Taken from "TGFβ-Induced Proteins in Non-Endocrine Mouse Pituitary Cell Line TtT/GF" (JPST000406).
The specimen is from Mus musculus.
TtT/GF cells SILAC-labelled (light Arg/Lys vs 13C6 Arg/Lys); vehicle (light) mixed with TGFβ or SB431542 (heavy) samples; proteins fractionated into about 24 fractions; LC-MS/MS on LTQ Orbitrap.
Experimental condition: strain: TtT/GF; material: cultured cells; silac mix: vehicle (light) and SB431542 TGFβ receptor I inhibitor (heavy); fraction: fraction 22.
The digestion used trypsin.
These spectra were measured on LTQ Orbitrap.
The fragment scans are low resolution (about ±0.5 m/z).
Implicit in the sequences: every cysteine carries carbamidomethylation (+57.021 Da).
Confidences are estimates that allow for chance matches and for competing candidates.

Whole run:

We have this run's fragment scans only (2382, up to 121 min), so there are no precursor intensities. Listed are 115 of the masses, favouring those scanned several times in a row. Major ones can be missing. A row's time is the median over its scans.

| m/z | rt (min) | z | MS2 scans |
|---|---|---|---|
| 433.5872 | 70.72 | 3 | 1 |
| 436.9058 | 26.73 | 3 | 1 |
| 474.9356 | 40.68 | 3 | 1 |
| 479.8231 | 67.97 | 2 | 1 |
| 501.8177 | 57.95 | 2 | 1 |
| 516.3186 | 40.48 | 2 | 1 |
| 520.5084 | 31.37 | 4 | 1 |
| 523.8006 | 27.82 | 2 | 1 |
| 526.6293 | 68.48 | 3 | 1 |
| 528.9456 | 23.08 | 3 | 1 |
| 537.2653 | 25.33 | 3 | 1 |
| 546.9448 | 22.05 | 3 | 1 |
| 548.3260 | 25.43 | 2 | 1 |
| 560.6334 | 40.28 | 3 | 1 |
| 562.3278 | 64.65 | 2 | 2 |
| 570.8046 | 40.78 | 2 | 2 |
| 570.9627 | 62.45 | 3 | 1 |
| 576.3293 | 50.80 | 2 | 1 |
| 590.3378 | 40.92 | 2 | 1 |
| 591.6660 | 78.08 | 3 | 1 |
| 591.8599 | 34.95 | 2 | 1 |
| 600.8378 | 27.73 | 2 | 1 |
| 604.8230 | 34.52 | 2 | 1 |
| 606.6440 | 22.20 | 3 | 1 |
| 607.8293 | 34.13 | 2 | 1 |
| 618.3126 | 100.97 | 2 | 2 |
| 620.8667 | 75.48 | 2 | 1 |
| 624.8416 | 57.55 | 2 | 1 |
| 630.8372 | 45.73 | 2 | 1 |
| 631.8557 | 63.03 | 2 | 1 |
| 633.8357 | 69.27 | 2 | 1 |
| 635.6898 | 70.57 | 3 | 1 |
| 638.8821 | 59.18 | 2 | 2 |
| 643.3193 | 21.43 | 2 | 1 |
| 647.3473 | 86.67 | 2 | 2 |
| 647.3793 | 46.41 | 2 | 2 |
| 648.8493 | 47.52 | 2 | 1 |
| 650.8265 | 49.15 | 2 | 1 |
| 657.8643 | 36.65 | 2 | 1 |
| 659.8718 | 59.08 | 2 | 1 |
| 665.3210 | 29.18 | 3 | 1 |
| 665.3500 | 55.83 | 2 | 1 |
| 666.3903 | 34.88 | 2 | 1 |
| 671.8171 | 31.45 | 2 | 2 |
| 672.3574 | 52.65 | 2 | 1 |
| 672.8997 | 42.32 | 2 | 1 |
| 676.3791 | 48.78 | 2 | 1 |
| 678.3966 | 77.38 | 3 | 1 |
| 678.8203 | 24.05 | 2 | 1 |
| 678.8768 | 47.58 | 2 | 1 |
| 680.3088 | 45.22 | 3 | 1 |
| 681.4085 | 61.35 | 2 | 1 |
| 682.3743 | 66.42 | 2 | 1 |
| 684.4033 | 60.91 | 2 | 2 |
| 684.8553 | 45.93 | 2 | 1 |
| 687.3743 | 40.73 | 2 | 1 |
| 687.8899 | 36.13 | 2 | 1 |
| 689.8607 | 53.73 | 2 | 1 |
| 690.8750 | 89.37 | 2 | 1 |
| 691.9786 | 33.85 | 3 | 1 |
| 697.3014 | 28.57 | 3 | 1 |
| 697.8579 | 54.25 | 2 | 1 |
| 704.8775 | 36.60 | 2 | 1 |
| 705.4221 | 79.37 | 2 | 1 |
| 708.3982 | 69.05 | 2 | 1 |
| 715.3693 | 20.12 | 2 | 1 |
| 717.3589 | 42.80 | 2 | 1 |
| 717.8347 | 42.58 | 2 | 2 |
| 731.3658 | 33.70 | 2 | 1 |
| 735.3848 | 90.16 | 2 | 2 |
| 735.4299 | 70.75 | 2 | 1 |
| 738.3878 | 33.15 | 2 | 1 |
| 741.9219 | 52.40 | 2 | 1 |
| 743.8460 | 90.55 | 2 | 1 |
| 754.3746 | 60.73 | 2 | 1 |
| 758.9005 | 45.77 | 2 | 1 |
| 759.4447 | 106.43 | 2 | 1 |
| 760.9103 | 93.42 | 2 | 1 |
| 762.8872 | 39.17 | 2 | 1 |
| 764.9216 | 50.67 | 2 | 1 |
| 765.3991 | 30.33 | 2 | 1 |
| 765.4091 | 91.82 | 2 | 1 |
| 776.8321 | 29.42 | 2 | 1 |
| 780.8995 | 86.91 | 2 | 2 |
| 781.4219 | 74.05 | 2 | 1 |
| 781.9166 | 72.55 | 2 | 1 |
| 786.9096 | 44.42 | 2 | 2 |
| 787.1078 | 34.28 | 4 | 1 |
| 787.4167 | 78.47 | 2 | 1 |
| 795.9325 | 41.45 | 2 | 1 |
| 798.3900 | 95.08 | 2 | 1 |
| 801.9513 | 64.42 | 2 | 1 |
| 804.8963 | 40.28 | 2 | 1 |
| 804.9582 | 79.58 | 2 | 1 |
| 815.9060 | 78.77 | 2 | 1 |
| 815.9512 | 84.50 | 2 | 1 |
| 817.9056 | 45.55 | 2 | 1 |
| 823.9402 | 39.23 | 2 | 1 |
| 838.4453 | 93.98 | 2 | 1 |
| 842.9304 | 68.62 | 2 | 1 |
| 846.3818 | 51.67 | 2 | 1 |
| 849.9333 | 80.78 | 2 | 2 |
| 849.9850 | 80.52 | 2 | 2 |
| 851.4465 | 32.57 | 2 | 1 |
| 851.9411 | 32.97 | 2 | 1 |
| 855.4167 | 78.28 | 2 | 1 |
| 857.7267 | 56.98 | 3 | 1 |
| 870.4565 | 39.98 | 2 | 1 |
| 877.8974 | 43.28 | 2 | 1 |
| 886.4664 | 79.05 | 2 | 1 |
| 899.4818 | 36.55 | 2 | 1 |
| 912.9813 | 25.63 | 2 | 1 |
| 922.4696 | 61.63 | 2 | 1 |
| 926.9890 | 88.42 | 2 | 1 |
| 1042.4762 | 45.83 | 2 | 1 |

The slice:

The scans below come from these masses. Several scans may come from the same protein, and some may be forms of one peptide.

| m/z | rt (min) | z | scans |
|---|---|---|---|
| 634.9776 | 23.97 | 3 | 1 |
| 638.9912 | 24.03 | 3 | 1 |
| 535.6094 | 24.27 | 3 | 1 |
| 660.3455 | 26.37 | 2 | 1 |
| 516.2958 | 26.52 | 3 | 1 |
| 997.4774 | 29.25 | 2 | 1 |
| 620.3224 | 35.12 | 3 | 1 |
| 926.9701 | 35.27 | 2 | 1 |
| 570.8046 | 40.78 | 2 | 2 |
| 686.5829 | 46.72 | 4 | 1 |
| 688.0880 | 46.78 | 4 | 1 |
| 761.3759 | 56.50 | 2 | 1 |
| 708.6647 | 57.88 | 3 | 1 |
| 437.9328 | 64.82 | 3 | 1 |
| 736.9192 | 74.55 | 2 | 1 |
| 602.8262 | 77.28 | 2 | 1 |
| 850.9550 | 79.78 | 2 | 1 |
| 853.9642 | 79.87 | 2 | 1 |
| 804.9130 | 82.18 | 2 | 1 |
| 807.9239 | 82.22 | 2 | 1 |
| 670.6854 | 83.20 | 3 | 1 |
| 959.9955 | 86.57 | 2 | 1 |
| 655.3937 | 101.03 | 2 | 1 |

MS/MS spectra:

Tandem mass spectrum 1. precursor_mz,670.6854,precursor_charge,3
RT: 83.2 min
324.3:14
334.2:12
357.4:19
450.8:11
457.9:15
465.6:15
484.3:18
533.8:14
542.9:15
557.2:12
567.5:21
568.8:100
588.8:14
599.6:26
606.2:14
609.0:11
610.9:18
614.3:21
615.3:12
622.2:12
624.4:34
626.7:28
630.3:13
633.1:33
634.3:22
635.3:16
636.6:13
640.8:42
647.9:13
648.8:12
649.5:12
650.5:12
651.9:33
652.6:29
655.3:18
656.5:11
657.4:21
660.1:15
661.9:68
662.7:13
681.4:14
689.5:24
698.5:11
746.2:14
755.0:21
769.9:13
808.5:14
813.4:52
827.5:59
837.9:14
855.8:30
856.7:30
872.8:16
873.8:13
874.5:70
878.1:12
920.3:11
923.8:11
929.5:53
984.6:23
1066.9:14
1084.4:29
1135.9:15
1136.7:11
Fragment ions: 357.4 [y(3)], 484.3 [b(7)-18], 542.9 [b(12)^2+], 568.8 [y(10)^2+], 599.6 [b(13)^2+], 633.1 [y(11)^2+ or b(8)], 689.5 [y(12)^2+], 698.5 [y(6)], 755.0 [y(13)^2+], 813.4 [y(7)], 827.5 [b(17)^2+], 874.5 [b(10)], 929.5 [b(19)^2+], 1084.4 [b(12)]
Candidates:
- AGGSASAMLQPLLDNQVGFK(+6)	90%
From: Proteasome subunit beta type-1 (Psmb1, O09061)

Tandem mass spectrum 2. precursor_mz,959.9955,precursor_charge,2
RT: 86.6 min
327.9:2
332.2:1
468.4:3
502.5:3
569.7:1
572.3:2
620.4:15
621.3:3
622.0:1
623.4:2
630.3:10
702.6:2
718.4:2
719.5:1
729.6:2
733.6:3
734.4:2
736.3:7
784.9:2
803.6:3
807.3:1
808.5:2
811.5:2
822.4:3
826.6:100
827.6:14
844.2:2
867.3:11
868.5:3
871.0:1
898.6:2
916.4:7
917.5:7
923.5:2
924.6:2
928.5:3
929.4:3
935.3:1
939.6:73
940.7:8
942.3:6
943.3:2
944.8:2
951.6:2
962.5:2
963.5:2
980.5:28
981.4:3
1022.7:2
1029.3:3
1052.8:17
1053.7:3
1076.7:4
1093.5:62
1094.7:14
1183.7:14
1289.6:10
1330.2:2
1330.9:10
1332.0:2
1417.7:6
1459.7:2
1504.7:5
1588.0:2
Fragment ions: 502.5 [y(4)], 630.3 [y(6)], 729.6 [y(7)], 736.3 [b(6)], 826.6 [y(8)], 827.6 [y(8) M+1], 867.3 [b(7)], 939.6 [y(9)], 940.7 [y(9) M+1], 962.5 [b(8)-18], 980.5 [b(8)], 981.4 [b(8) M+1], 1052.8 [y(10)], 1053.7 [y(10) M+1], 1093.5 [b(9)], 1094.7 [b(9) M+1], 1183.7 [y(11)], 1289.6 [b(11)], 1330.9 [y(12)], 1332.0 [y(12) M+1], 1417.7 [b(13)], 1459.7 [y(13)], 1504.7 [b(14)]
Candidates:
- LAM(ox)QEFMILPVGASSFR(+6)	99%
From: Alpha-enolase (Eno1, P17182)

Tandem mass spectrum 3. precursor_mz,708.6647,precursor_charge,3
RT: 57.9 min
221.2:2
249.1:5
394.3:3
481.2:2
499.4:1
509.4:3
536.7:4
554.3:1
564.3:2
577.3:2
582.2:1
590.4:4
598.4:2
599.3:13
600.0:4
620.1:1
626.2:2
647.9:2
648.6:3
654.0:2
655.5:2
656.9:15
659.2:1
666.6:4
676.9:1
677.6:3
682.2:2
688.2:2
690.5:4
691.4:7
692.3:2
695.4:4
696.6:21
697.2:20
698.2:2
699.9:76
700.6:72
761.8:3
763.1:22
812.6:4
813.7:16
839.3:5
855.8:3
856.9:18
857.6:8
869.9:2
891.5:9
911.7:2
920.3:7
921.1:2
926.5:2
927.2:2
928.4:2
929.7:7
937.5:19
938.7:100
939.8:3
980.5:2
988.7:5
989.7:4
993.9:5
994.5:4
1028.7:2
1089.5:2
Fragment ions: 221.2 [a(2)], 599.3 [y(11)^2+], 655.5 [y(6)], 656.9 [y(12)^2+], 695.4 [b(6)-18], 697.2 [y(13)-18^2+], 763.1 [y(14)^2+], 812.6 [b(7)], 813.7 [y(15)^2+], 856.9 [y(16)^2+], 938.7 [y(17)^2+]
Candidates:
- FTYSTLVDGCTSHTGTWGK(+6)	99%
From: Collagen alpha-1(I) chain (Col1a1, P11087)

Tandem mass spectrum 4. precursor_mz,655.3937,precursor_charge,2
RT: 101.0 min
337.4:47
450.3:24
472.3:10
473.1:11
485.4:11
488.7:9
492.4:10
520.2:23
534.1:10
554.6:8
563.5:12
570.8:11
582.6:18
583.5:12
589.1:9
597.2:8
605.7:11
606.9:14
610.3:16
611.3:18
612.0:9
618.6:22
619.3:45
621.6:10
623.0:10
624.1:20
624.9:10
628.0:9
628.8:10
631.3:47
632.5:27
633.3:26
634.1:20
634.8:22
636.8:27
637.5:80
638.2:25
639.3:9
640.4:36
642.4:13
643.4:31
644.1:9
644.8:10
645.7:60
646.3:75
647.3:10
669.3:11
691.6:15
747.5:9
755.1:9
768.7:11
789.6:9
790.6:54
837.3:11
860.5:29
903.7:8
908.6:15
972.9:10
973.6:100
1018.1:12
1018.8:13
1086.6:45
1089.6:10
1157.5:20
Fragment ions: 337.4 [y(3)], 450.3 [y(4)], 520.2 [b(5)], 563.5 [y(5)], 619.3 [b(6)], 646.3 [precursor-18^2+], 747.5 [b(7)], 790.6 [y(7)], 860.5 [b(8)], 903.7 [y(8)], 973.6 [b(9)], 1018.8 [y(9)], 1086.6 [b(10)], 1089.6 [y(10)]
Candidates:
- GYADIVQLLLAK(+6)	99%
From: Osteoclast-stimulating factor 1 (Ostf1, Q62422)

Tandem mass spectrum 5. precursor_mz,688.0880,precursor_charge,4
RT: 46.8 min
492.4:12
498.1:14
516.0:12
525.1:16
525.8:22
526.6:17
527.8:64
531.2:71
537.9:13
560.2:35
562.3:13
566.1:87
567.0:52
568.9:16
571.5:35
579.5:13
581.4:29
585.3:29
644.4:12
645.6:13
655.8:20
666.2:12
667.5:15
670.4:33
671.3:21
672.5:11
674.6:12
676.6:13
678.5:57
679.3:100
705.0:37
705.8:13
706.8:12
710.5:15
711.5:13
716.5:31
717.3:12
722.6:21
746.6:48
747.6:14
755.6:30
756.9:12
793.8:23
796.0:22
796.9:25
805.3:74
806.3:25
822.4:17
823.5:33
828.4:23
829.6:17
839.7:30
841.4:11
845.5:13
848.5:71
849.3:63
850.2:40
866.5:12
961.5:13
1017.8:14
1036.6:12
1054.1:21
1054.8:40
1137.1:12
Fragment ions: 527.8 [y(11)^2+], 566.1 [b(16)^3+], 571.5 [y(12)^2+], 585.3 [y(6)], 705.0 [b(13)^2+], 755.6 [b(14)^2+], 805.3 [b(15)^2+], 848.5 [b(16)^2+], 1054.8 [y(11)]
Candidates:
- TNHIGHTGYLNTVTVSPDGSLCASGGK(+6)	90%
From: Small ribosomal subunit protein RACK1 (Rack1, P68040)

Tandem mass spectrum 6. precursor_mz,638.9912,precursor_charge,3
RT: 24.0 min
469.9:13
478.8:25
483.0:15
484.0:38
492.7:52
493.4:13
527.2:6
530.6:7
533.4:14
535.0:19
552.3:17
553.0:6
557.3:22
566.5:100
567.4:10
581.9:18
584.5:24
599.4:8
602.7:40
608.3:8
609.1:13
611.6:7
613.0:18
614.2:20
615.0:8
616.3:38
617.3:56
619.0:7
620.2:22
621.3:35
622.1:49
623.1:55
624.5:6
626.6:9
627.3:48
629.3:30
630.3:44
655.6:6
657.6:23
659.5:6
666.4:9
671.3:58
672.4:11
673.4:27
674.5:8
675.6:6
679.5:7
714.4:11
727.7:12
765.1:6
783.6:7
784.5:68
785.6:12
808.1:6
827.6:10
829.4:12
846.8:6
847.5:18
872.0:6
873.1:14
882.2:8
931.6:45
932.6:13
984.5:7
Fragment ions: 484.0 [b(10)-18^2+], 492.7 [b(10)^2+ or b(15)^3+], 527.2 [y(5)], 535.0 [y(10)^2+], 566.5 [b(11)^2+], 584.5 [y(6)], 622.1 [y(12)^2+], 623.1 [b(12)^2+], 657.6 [b(13)-18^2+], 666.4 [b(13)^2+], 673.4 [b(7)], 674.5 [b(7) M+1], 679.5 [y(13)^2+], 765.1 [b(16)-18^2+], 784.5 [y(8)], 785.6 [y(8) M+1], 847.5 [b(9)], 872.0 [y(17)^2+], 873.1 [b(18)-18^2+], 882.2 [b(18)^2+], 931.6 [y(9)], 932.6 [y(9) M+1], 984.5 [b(10)]
Candidates:
- ATGPK(+6)PDSSHFISGSASEK(+6)	99%
From: LIM domain only 7 (Lmo7, A0AAQ4VMW3)

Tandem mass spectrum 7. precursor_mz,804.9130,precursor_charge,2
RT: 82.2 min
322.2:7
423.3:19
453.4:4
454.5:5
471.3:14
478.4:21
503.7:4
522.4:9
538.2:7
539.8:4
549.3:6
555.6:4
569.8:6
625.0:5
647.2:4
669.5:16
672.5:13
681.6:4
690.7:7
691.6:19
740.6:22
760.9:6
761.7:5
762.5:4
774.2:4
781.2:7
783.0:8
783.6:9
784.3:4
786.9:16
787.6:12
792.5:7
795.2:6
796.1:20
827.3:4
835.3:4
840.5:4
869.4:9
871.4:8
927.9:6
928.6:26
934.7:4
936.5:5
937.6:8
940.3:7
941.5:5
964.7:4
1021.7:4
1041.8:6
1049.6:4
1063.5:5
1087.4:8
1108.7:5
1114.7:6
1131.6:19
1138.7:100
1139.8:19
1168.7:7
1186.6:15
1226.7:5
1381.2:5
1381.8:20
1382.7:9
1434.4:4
Fragment ions: 322.2 [y(2)], 423.3 [y(3)], 453.4 [b(4)-18], 471.3 [b(4)], 522.4 [y(4)], 669.5 [y(5)], 681.6 [b(6)], 691.6 [y(12)^2+], 740.6 [y(6)], 796.1 [precursor-18^2+], 869.4 [b(8)], 871.4 [y(7)], 928.6 [y(8)], 1087.4 [b(10)], 1138.7 [y(10)], 1139.8 [y(10) M+1], 1168.7 [b(11)-18], 1186.6 [b(11)], 1381.8 [y(12)], 1382.7 [y(12) M+1]
Candidates:
- VQDQPLGMAFVTFR	99%
From: Mechanosensitive cation channel TMEM63A (Tmem63a, Q91YT8)

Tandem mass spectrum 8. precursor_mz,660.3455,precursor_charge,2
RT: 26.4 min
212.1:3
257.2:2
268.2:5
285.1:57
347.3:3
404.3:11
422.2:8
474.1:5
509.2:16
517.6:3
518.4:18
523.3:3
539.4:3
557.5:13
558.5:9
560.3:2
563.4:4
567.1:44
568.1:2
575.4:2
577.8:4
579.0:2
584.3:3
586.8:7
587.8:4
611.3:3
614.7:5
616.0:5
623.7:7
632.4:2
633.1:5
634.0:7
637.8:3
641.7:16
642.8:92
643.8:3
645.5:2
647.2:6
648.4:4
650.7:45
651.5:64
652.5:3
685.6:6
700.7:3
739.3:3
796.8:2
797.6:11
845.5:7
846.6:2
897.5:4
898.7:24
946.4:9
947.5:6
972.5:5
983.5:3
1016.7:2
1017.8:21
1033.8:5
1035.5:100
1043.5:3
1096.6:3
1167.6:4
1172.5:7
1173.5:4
Fragment ions: 257.2 [a(2)], 285.1 [b(2)], 404.3 [b(3)-18], 422.2 [b(3)], 509.2 [y(9)-18^2+], 518.4 [y(9)^2+], 523.3 [b(4)], 563.4 [y(5)], 632.4 [y(6)-18], 651.5 [precursor-18^2+], 739.3 [b(6)-18], 797.6 [y(7)], 898.7 [y(8)], 983.5 [b(8)], 1035.5 [y(9)], 1096.6 [b(9)], 1167.6 [b(10)], 1172.5 [y(10)], 1173.5 [y(10) M+1]
Candidates:
- FHHTFSPEIAK(+6)	99%
From: Protein disulfide-isomerase A4 (Pdia4, P08003)

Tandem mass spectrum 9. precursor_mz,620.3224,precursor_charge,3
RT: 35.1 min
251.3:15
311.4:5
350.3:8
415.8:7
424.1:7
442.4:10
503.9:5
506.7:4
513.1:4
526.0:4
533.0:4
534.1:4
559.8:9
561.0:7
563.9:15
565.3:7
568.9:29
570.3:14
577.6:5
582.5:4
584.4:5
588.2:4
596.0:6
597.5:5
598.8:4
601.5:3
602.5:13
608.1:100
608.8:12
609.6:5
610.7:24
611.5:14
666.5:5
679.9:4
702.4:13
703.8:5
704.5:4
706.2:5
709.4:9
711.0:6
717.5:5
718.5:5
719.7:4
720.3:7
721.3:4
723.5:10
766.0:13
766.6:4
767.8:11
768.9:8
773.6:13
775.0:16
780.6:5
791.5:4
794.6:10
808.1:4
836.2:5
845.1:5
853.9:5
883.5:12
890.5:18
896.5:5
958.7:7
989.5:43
Fragment ions: 442.4 [y(8)^2+], 559.8 [b(10)-18^2+], 568.9 [b(10)^2+], 570.3 [y(11)^2+], 597.5 [b(11)^2+], 666.5 [y(6)], 702.4 [b(6)-18], 709.4 [b(13)-18^2+], 720.3 [b(6)], 721.3 [b(6) M+1], 723.5 [y(7)], 766.0 [b(14)-18^2+], 773.6 [b(7)-18], 775.0 [b(14)^2+], 791.5 [b(7)], 794.6 [b(15)-18^2+], 853.9 [b(16)^2+], 883.5 [y(8)]
Candidates:
- EIVHIQAGQCGNQIGTK(+6)	99%
From: Tubulin beta-6 chain (Tubb6, Q922F4)

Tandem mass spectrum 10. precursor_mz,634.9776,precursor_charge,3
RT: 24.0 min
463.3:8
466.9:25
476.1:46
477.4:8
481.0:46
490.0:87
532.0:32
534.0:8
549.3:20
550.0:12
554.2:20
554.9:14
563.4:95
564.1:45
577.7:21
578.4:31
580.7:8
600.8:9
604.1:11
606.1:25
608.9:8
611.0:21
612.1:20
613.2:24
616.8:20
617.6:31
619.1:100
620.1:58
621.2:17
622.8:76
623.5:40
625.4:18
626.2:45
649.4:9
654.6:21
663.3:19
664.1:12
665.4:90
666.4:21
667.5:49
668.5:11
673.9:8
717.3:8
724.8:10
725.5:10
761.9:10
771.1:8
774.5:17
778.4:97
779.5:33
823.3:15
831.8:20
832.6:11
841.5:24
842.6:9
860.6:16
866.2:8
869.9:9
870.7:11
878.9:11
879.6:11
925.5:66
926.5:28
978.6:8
Fragment ions: 463.3 [y(9)^2+], 490.0 [b(10)^2+], 532.0 [y(10)^2+], 563.4 [b(11)^2+], 578.4 [y(6)], 619.1 [y(12)^2+], 665.4 [y(7)], 666.4 [y(7) M+1], 667.5 [b(7)], 668.5 [b(7) M+1], 724.8 [y(14)^2+], 771.1 [b(16)^2+], 778.4 [y(8)], 779.5 [y(8) M+1], 841.5 [b(9)], 842.6 [b(9) M+1], 866.2 [y(17)^2+], 925.5 [y(9)], 926.5 [y(9) M+1], 978.6 [b(10)]
Candidates:
- ATGPKPDSSHFISGSASEK	99%
From: LIM domain only 7 (Lmo7, A0AAQ4VMW3)

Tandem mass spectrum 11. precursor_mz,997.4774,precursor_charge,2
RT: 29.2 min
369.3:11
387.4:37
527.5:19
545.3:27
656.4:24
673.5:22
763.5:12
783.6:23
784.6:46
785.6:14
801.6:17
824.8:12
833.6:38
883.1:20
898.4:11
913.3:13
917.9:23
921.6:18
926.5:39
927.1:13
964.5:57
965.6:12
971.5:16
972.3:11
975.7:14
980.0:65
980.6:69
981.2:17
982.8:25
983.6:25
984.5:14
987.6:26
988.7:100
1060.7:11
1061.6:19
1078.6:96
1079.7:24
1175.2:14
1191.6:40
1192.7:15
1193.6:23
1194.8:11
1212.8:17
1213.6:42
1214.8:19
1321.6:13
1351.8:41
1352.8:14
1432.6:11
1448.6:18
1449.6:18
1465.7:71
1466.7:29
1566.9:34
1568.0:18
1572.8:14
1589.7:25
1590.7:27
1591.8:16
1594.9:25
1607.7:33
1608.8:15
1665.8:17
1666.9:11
Fragment ions: 369.3 [y(3)-18], 387.4 [y(3)], 545.3 [y(5)], 656.4 [y(6)-17], 673.5 [y(6)], 801.6 [y(7)], 833.6 [y(14)^2+], 883.1 [y(15)^2+], 898.4 [b(9)-18], 921.6 [b(17)^2+], 926.5 [y(16)^2+], 964.5 [y(8)], 965.6 [y(8) M+1], 988.7 [precursor-18^2+], 1061.6 [y(9)-17], 1078.6 [y(9)], 1079.7 [y(9) M+1], 1191.6 [y(10)], 1192.7 [y(10) M+1], 1193.6 [b(11)], 1194.8 [b(11) M+1], 1321.6 [b(12)], 1351.8 [y(11)], 1352.8 [y(11) M+1], 1432.6 [b(13)-17], 1448.6 [y(12)-17], 1449.6 [b(13)], 1465.7 [y(12)], 1466.7 [y(12) M+1], 1589.7 [b(15)-18], 1590.7 [b(15)-17], 1591.8 [b(15)-17 M+1], 1594.9 [y(13)], 1607.7 [b(15)], 1608.8 [b(15) M+1], 1665.8 [y(14)], 1666.9 [y(14) M+1]
Candidates:
- AASVAENCINYQQGTPHK(+6)	99%
From: Latexin (Lxn, P70202)

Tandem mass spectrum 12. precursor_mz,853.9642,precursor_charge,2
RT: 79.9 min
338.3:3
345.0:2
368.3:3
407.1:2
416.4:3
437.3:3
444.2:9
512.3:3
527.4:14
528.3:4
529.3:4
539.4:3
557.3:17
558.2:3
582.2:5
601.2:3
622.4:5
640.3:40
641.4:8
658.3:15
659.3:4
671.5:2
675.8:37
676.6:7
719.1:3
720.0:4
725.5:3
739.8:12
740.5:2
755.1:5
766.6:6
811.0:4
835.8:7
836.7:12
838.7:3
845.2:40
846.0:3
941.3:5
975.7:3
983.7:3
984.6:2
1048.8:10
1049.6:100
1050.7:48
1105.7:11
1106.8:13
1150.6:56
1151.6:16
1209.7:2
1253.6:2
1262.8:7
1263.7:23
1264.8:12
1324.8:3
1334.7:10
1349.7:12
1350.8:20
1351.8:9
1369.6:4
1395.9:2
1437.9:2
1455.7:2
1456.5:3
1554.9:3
Fragment ions: 444.2 [b(5)], 539.4 [b(6)-18], 557.3 [b(6)], 558.2 [b(6) M+1], 640.3 [b(7)-18], 641.4 [b(7)-18 M+1], 658.3 [b(7)], 659.3 [b(7) M+1], 845.2 [precursor-18^2+], 1049.6 [y(9)], 1050.7 [y(9) M+1], 1150.6 [y(10)], 1151.6 [y(10) M+1], 1263.7 [y(11)], 1264.8 [y(11) M+1], 1334.7 [y(12)], 1455.7 [b(14)]
Candidates:
- LAGMALTPADWQTVVK(+6)	99%
From: IgE-binding protein (Iap, P03975)

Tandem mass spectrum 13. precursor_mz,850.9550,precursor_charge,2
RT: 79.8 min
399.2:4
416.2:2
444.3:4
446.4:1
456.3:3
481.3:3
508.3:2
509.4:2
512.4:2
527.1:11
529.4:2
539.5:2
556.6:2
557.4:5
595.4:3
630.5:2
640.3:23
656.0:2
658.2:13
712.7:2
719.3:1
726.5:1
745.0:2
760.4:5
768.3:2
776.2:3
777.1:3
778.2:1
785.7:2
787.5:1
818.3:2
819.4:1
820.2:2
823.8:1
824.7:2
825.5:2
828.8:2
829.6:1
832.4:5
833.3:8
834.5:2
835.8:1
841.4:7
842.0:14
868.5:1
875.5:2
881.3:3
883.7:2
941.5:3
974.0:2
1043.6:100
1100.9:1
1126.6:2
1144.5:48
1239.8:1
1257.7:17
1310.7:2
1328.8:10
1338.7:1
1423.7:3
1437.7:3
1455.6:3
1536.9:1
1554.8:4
Compared with scan 12, this peptide measures about 6.02 Da lighter. The peaks in common include scan 12's b(5), b(7) and b(14). Shifted by that mass: scan 12's y(9) to 1043.6, y(10) to 1144.5, y(11) to 1257.7, y(12) to 1328.8.
Fragment ions: 444.3 [b(5)], 640.3 [b(7)-18], 658.2 [b(7)], 760.4 [y(6)], 842.0 [precursor-18^2+], 941.5 [b(10)], 1043.6 [y(9)], 1144.5 [y(10)], 1257.7 [y(11)], 1328.8 [y(12)], 1437.7 [b(14)-18], 1455.6 [b(14)], 1554.8 [b(15)]
Candidates:
- LAGMALTPADWQTVVK	99%
From: IgE-binding protein (Iap, P03975)

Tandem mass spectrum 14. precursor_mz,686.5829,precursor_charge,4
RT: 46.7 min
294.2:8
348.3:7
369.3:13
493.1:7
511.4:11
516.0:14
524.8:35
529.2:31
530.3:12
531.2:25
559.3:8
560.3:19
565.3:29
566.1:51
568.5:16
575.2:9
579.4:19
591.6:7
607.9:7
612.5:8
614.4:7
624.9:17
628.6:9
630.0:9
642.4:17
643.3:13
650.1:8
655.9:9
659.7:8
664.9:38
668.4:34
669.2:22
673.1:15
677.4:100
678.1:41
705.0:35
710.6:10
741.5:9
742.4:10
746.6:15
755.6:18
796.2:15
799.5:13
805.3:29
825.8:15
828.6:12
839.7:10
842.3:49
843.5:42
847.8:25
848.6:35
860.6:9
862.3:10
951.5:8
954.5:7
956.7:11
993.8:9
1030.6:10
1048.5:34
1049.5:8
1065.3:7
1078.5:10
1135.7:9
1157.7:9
Against scan 5, the neutral mass is about 6.02 Da lighter. Recurring here: that scan's b(13)^2+, b(14)^2+, b(15)^2+, b(16)^2+ and b(16)^3+. Shifted by that mass, divided by the ion's charge: that scan's y(6) to 579.4, y(11) to 1048.5, y(11)^2+ to 524.8, y(12)^2+ to 568.5.
Fragment ions: 348.3 [y(4)], 524.8 [y(11)^2+], 566.1 [b(16)^3+], 568.5 [y(12)^2+], 579.4 [y(6)], 642.4 [b(6)-18], 668.4 [y(14)^2+], 705.0 [b(13)^2+], 755.6 [b(14)^2+], 805.3 [b(15)^2+], 825.8 [y(17)^2+], 828.6 [b(24)^3+], 848.6 [b(16)^2+], 951.5 [y(10)], 1048.5 [y(11)], 1049.5 [y(11) M+1], 1135.7 [y(12)]
Candidates:
- TNHIGHTGYLNTVTVSPDGSLCASGGK	99%
From: Small ribosomal subunit protein RACK1 (Rack1, P68040)

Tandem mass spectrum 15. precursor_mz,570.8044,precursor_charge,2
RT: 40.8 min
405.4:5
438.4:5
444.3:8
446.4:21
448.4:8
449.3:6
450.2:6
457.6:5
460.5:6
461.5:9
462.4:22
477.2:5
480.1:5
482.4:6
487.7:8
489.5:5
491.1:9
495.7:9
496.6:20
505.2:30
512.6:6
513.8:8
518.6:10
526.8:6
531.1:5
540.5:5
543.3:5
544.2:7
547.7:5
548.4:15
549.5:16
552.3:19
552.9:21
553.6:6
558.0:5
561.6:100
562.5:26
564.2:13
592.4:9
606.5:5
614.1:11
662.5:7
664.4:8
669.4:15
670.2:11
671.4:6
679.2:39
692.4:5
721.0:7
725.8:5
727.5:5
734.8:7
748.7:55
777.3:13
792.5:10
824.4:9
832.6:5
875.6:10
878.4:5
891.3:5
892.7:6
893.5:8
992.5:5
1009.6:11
Fragment ions: 444.3 [b(4)-18], 462.4 [b(4)], 477.2 [y(4)], 505.2 [b(9)^2+], 549.5 [b(5)], 561.6 [precursor-18^2+], 592.4 [y(5)], 664.4 [b(6)], 679.2 [y(6)], 792.5 [y(7)], 824.4 [b(7)], 893.5 [y(8)], 992.5 [b(9)-17], 1009.6 [b(9)]
Candidates:
- K(+6)ITISDCGQL	99%
From: Peptidyl-prolyl cis-trans isomerase A (Ppia, P17742)

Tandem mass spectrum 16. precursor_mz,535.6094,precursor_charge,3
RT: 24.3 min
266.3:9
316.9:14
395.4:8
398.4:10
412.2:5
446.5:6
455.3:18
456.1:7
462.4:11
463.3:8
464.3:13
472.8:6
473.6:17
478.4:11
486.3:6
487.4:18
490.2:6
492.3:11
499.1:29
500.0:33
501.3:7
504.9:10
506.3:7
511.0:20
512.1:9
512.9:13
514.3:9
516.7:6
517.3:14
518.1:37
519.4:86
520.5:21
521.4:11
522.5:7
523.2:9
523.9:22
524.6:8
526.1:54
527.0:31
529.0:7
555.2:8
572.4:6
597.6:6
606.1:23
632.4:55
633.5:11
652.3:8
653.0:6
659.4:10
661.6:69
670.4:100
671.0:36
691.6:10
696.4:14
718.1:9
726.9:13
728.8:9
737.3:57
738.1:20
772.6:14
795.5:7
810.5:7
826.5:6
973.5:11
Fragment ions: 266.3 [b(2)], 316.9 [y(6)^2+], 395.4 [b(3)], 398.4 [y(7)^2+], 455.3 [y(8)^2+], 462.4 [y(4)], 478.4 [b(8)-18^2+ or b(4)-18], 487.4 [b(8)^2+], 492.3 [y(13)^3+], 501.3 [y(5)-18], 519.4 [y(5)], 520.5 [y(5) M+1], 555.2 [y(10)^2+], 572.4 [b(10)^2+], 606.1 [y(11)^2+], 632.4 [y(6)], 633.5 [y(6) M+1], 670.4 [y(12)^2+], 691.6 [b(12)^2+], 696.4 [b(6)], 718.1 [b(13)-18^2+], 726.9 [b(13)^2+], 737.3 [y(13)^2+], 795.5 [y(7)], 810.5 [b(7)], 973.5 [b(8)]
Candidates:
- MK(+6)ETAENYLGHTAK(+6)	99%
From: Stress-70 protein, mitochondrial (Hspa9, P38647)

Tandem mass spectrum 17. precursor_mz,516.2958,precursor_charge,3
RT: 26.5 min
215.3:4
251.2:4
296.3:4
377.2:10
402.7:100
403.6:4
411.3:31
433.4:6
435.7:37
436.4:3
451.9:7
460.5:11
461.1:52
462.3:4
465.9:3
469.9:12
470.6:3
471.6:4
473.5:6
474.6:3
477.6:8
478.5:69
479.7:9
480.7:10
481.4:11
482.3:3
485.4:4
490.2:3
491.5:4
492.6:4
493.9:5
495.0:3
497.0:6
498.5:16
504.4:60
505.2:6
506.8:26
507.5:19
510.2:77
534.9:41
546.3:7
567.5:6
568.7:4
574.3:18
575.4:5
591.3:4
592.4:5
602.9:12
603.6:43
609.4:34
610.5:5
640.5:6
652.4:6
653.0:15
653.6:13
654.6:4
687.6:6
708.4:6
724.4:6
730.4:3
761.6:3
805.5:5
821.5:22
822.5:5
Fragment ions: 215.3 [a(2)], 377.2 [y(3)-17], 411.3 [y(7)^2+], 435.7 [y(11)^3+], 478.5 [y(8)^2+], 481.4 [y(4)], 482.3 [y(4) M+1], 534.9 [y(9)^2+], 574.3 [b(5)-18], 575.4 [b(5)-18 M+1], 603.6 [y(10)^2+], 609.4 [y(5)], 610.5 [y(5) M+1], 653.0 [y(11)^2+], 724.4 [y(6)], 821.5 [y(7)], 822.5 [y(7) M+1]
Candidates:
- ELVHIK(+6)PDQSNVR(+6)	99%
From: Solute carrier family 12 member 4 (Slc12a4, Q9JIS8)

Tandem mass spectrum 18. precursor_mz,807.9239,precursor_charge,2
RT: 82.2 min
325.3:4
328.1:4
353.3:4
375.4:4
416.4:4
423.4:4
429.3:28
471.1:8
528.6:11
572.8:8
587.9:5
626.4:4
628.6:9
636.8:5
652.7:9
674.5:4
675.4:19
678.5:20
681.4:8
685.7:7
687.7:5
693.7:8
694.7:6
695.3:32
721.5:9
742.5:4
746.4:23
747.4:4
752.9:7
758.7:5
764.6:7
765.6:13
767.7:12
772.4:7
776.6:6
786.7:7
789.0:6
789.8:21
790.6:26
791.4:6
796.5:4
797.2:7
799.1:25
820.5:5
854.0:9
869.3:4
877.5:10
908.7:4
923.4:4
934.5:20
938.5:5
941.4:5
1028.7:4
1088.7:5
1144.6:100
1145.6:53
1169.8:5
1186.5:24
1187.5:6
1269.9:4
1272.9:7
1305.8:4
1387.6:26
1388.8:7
Relative to scan 7, this peptide measures about 6.02 Da heavier. Shared peaks include scan 7's b(4), b(6), b(8) and b(11). Shifted by that mass: that scan's y(2) to 328.1, y(3) to 429.3, y(5) to 675.4, y(6) to 746.4, y(7) to 877.5.
Fragment ions: 325.3 [b(3)-18], 328.1 [y(2)], 429.3 [y(3)], 471.1 [b(4)], 572.8 [y(10)^2+], 675.4 [y(5)], 681.4 [b(6)], 721.5 [b(7)-17], 746.4 [y(6)], 747.4 [y(6) M+1], 799.1 [precursor-18^2+], 869.3 [b(8)], 877.5 [y(7)], 923.4 [b(9)-17], 934.5 [y(8)], 1144.6 [y(10)], 1145.6 [y(10) M+1], 1186.5 [b(11)], 1187.5 [b(11) M+1], 1387.6 [y(12)]
Candidates:
- VQDQPLGMAFVTFR(+6)	99%
From: Mechanosensitive cation channel TMEM63A (Tmem63a, Q91YT8)

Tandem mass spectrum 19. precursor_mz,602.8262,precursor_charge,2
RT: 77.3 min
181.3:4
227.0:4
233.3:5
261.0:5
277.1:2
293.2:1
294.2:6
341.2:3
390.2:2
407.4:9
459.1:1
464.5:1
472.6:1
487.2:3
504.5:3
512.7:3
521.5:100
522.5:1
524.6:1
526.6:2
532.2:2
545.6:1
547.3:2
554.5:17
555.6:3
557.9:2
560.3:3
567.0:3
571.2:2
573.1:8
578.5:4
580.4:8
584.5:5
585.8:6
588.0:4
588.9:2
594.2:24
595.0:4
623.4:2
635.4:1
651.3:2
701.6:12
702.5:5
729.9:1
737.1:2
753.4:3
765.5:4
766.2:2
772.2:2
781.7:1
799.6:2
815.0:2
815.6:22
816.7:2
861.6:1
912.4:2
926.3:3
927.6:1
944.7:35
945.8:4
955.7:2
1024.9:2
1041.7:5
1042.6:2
Fragment ions: none made
Candidates: no reliable match

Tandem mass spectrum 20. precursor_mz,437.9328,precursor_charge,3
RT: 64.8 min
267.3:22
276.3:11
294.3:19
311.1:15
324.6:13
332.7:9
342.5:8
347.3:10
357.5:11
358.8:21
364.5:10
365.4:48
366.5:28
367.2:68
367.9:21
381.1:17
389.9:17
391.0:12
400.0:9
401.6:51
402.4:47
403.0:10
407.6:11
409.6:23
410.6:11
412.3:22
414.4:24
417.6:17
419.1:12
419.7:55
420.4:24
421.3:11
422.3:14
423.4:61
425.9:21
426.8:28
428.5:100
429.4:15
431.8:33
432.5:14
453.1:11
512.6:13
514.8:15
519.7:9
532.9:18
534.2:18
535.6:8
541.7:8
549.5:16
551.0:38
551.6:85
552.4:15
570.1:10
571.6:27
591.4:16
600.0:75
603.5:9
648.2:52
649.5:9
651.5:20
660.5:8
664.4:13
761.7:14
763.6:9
Fragment ions: 294.3 [y(2)], 332.7 [y(5)^2+], 423.4 [y(3)], 514.8 [y(8)^2+], 549.5 [b(5)], 551.6 [y(4)], 552.4 [y(4) M+1], 571.6 [y(9)^2+], 600.0 [y(10)^2+], 664.4 [y(5)], 761.7 [b(7)], 763.6 [y(6)]
Candidates:
- LGLHQVLQELR(+6)	99%
From: Protein diaphanous homolog 1 (Diaph1, O08808)

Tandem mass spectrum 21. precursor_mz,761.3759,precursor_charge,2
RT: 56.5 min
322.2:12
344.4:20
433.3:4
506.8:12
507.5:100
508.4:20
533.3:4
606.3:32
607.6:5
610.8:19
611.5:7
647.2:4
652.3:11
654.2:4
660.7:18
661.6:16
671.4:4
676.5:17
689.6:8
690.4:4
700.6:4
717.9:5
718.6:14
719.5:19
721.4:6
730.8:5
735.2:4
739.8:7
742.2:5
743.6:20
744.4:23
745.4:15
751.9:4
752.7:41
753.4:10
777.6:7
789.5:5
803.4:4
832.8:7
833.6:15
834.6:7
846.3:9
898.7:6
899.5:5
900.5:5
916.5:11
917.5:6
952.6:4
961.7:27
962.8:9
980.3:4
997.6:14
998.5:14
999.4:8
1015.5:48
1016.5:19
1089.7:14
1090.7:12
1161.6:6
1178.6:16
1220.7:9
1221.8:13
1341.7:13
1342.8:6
Fragment ions: 344.4 [y(2)], 433.3 [b(4)], 507.5 [y(3)], 508.4 [y(3) M+1], 533.3 [a(5)], 606.3 [y(4)], 610.8 [y(9)^2+], 660.7 [y(10)^2+], 671.4 [b(6)-18], 689.6 [b(6)], 690.4 [b(6) M+1], 719.5 [y(5)], 752.7 [precursor-18^2+], 803.4 [b(7)], 833.6 [y(6)], 834.6 [y(6) M+1], 898.7 [b(8)-18], 916.5 [b(8)], 917.5 [b(8) M+1], 961.7 [y(7)], 962.8 [y(7) M+1], 997.6 [b(9)-18], 998.5 [b(9)-17], 999.4 [b(9)-17 M+1], 1015.5 [b(9)], 1016.5 [b(9) M+1], 1089.7 [y(8)], 1090.7 [y(8) M+1], 1161.6 [b(10)-17], 1178.6 [b(10)], 1220.7 [y(9)], 1341.7 [b(11)], 1342.8 [b(11) M+1]
Candidates:
- DSVMQQNLVYYR(+6)	99%
From: Endoplasmic reticulum protein SC65 (P3h4, Q8K2B0)

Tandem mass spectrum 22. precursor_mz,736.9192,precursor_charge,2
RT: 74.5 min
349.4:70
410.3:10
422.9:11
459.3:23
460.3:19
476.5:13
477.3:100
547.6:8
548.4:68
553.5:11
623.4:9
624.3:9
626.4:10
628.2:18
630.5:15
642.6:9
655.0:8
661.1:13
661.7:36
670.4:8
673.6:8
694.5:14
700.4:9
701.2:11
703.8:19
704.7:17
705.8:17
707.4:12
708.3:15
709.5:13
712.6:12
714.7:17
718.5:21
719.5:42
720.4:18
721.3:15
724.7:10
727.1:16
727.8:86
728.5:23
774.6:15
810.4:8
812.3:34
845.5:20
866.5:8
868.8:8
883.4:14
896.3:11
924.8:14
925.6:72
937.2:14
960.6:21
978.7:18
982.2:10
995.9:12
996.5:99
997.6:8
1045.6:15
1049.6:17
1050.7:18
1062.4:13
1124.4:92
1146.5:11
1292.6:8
Fragment ions: 349.4 [y(3)], 459.3 [y(4)-18], 477.3 [y(4)], 548.4 [y(5)], 628.2 [b(6)], 661.7 [y(6)], 727.8 [precursor-18^2+], 774.6 [y(7)], 812.3 [b(8)], 845.5 [y(8)], 925.6 [b(9)], 960.6 [y(9)], 978.7 [b(10)-18], 996.5 [b(10)], 997.6 [b(10) M+1], 1124.4 [b(11)], 1146.5 [y(10)], 1292.6 [b(13)]
Candidates:
- LAAAWDALIAQPAR(+6)	99%
From: ADP-dependent glucokinase (Adpgk, Q8VDL4)

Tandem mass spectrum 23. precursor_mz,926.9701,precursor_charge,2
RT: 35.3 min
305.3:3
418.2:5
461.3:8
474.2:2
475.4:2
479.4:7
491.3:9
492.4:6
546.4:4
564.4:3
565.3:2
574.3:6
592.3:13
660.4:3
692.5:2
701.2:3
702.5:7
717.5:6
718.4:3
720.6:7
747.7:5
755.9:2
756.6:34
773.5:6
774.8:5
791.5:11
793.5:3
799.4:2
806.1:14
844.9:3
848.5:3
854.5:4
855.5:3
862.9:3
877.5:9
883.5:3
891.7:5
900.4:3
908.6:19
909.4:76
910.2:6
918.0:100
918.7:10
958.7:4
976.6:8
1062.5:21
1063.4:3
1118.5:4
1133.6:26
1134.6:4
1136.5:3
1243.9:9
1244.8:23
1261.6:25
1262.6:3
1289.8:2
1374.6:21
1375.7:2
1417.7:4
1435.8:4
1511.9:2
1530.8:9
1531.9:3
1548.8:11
Against scan 9, the neutral mass is about 6.02 Da lighter. Shared peaks include scan 9's b(6) and b(7). Moved by the same mass: scan 9's y(6) to 660.4, y(7) to 717.5, y(8) to 877.5.
Fragment ions: 305.3 [y(3)], 418.2 [y(4)], 461.3 [b(4)-18], 479.4 [b(4)], 546.4 [y(5)], 564.4 [a(5)], 574.3 [b(5)-18], 592.3 [b(5)], 660.4 [y(6)], 692.5 [a(6)], 702.5 [b(6)-18], 717.5 [y(7)], 718.4 [y(7) M+1], 720.6 [b(6)], 756.6 [y(14)^2+], 773.5 [b(7)-18], 791.5 [b(7)], 806.1 [y(15)^2+], 848.5 [b(8)], 877.5 [y(8)], 918.0 [precursor-18^2+], 958.7 [b(9)-18], 976.6 [b(9)], 1062.5 [y(10)], 1063.4 [y(10) M+1], 1118.5 [b(10)-18], 1133.6 [y(11)], 1134.6 [y(11) M+1], 1136.5 [b(10)], 1244.8 [y(12)-17], 1261.6 [y(12)], 1262.6 [y(12) M+1], 1289.8 [b(12)-18], 1374.6 [y(13)], 1375.7 [y(13) M+1], 1417.7 [b(13)-18], 1435.8 [b(13)], 1511.9 [y(14)], 1530.8 [b(14)-18], 1548.8 [b(14)]
Candidates:
- EIVHIQAGQCGNQIGTK	99%
From: Tubulin beta-6 chain (Tubb6, Q922F4)

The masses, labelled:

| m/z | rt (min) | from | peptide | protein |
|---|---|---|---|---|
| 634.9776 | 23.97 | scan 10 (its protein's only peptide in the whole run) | ATGPKPDSSHFISGSASEK | Lmo7 (rests on one peptide) |
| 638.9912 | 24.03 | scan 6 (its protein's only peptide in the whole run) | ATGPK(+6)PDSSHFISGSASEK(+6) | Lmo7 (rests on one peptide) |
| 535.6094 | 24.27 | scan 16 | MK(+6)ETAENYLGHTAK(+6) | Hspa9 |
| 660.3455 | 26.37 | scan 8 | FHHTFSPEIAK(+6) | Pdia4 |
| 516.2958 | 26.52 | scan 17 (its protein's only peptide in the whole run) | ELVHIK(+6)PDQSNVR(+6) | Slc12a4 (rests on one peptide) |
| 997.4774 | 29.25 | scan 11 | AASVAENCINYQQGTPHK(+6) | Lxn |
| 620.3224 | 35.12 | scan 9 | EIVHIQAGQCGNQIGTK(+6) | Tubb6 |
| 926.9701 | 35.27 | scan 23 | EIVHIQAGQCGNQIGTK | Tubb6 |
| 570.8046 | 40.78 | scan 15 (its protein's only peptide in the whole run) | K(+6)ITISDCGQL | Ppia (rests on one peptide) |
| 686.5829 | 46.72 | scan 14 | TNHIGHTGYLNTVTVSPDGSLCASGGK | Rack1 |
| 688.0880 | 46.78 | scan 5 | TNHIGHTGYLNTVTVSPDGSLCASGGK(+6) | Rack1 |
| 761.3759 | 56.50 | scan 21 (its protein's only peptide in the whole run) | DSVMQQNLVYYR(+6) | P3h4 (rests on one peptide) |
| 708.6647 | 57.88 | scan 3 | FTYSTLVDGCTSHTGTWGK(+6) | Col1a1 |
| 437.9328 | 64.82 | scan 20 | LGLHQVLQELR(+6) | Diaph1 |
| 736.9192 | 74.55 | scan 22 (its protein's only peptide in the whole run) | LAAAWDALIAQPAR(+6) | Adpgk (rests on one peptide) |
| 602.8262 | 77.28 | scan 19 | unassigned | - |
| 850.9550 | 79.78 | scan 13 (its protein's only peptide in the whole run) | LAGMALTPADWQTVVK | Iap (rests on one peptide) |
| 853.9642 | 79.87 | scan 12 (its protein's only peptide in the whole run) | LAGMALTPADWQTVVK(+6) | Iap (rests on one peptide) |
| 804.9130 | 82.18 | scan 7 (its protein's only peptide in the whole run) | VQDQPLGMAFVTFR | Tmem63a (rests on one peptide) |
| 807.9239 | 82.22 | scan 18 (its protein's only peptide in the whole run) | VQDQPLGMAFVTFR(+6) | Tmem63a (rests on one peptide) |
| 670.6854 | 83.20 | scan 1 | AGGSASAMLQPLLDNQVGFK(+6) | Psmb1 |
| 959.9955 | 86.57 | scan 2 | LAM(ox)QEFMILPVGASSFR(+6) | Eno1 |
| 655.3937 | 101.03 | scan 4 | GYADIVQLLLAK(+6) | Ostf1 |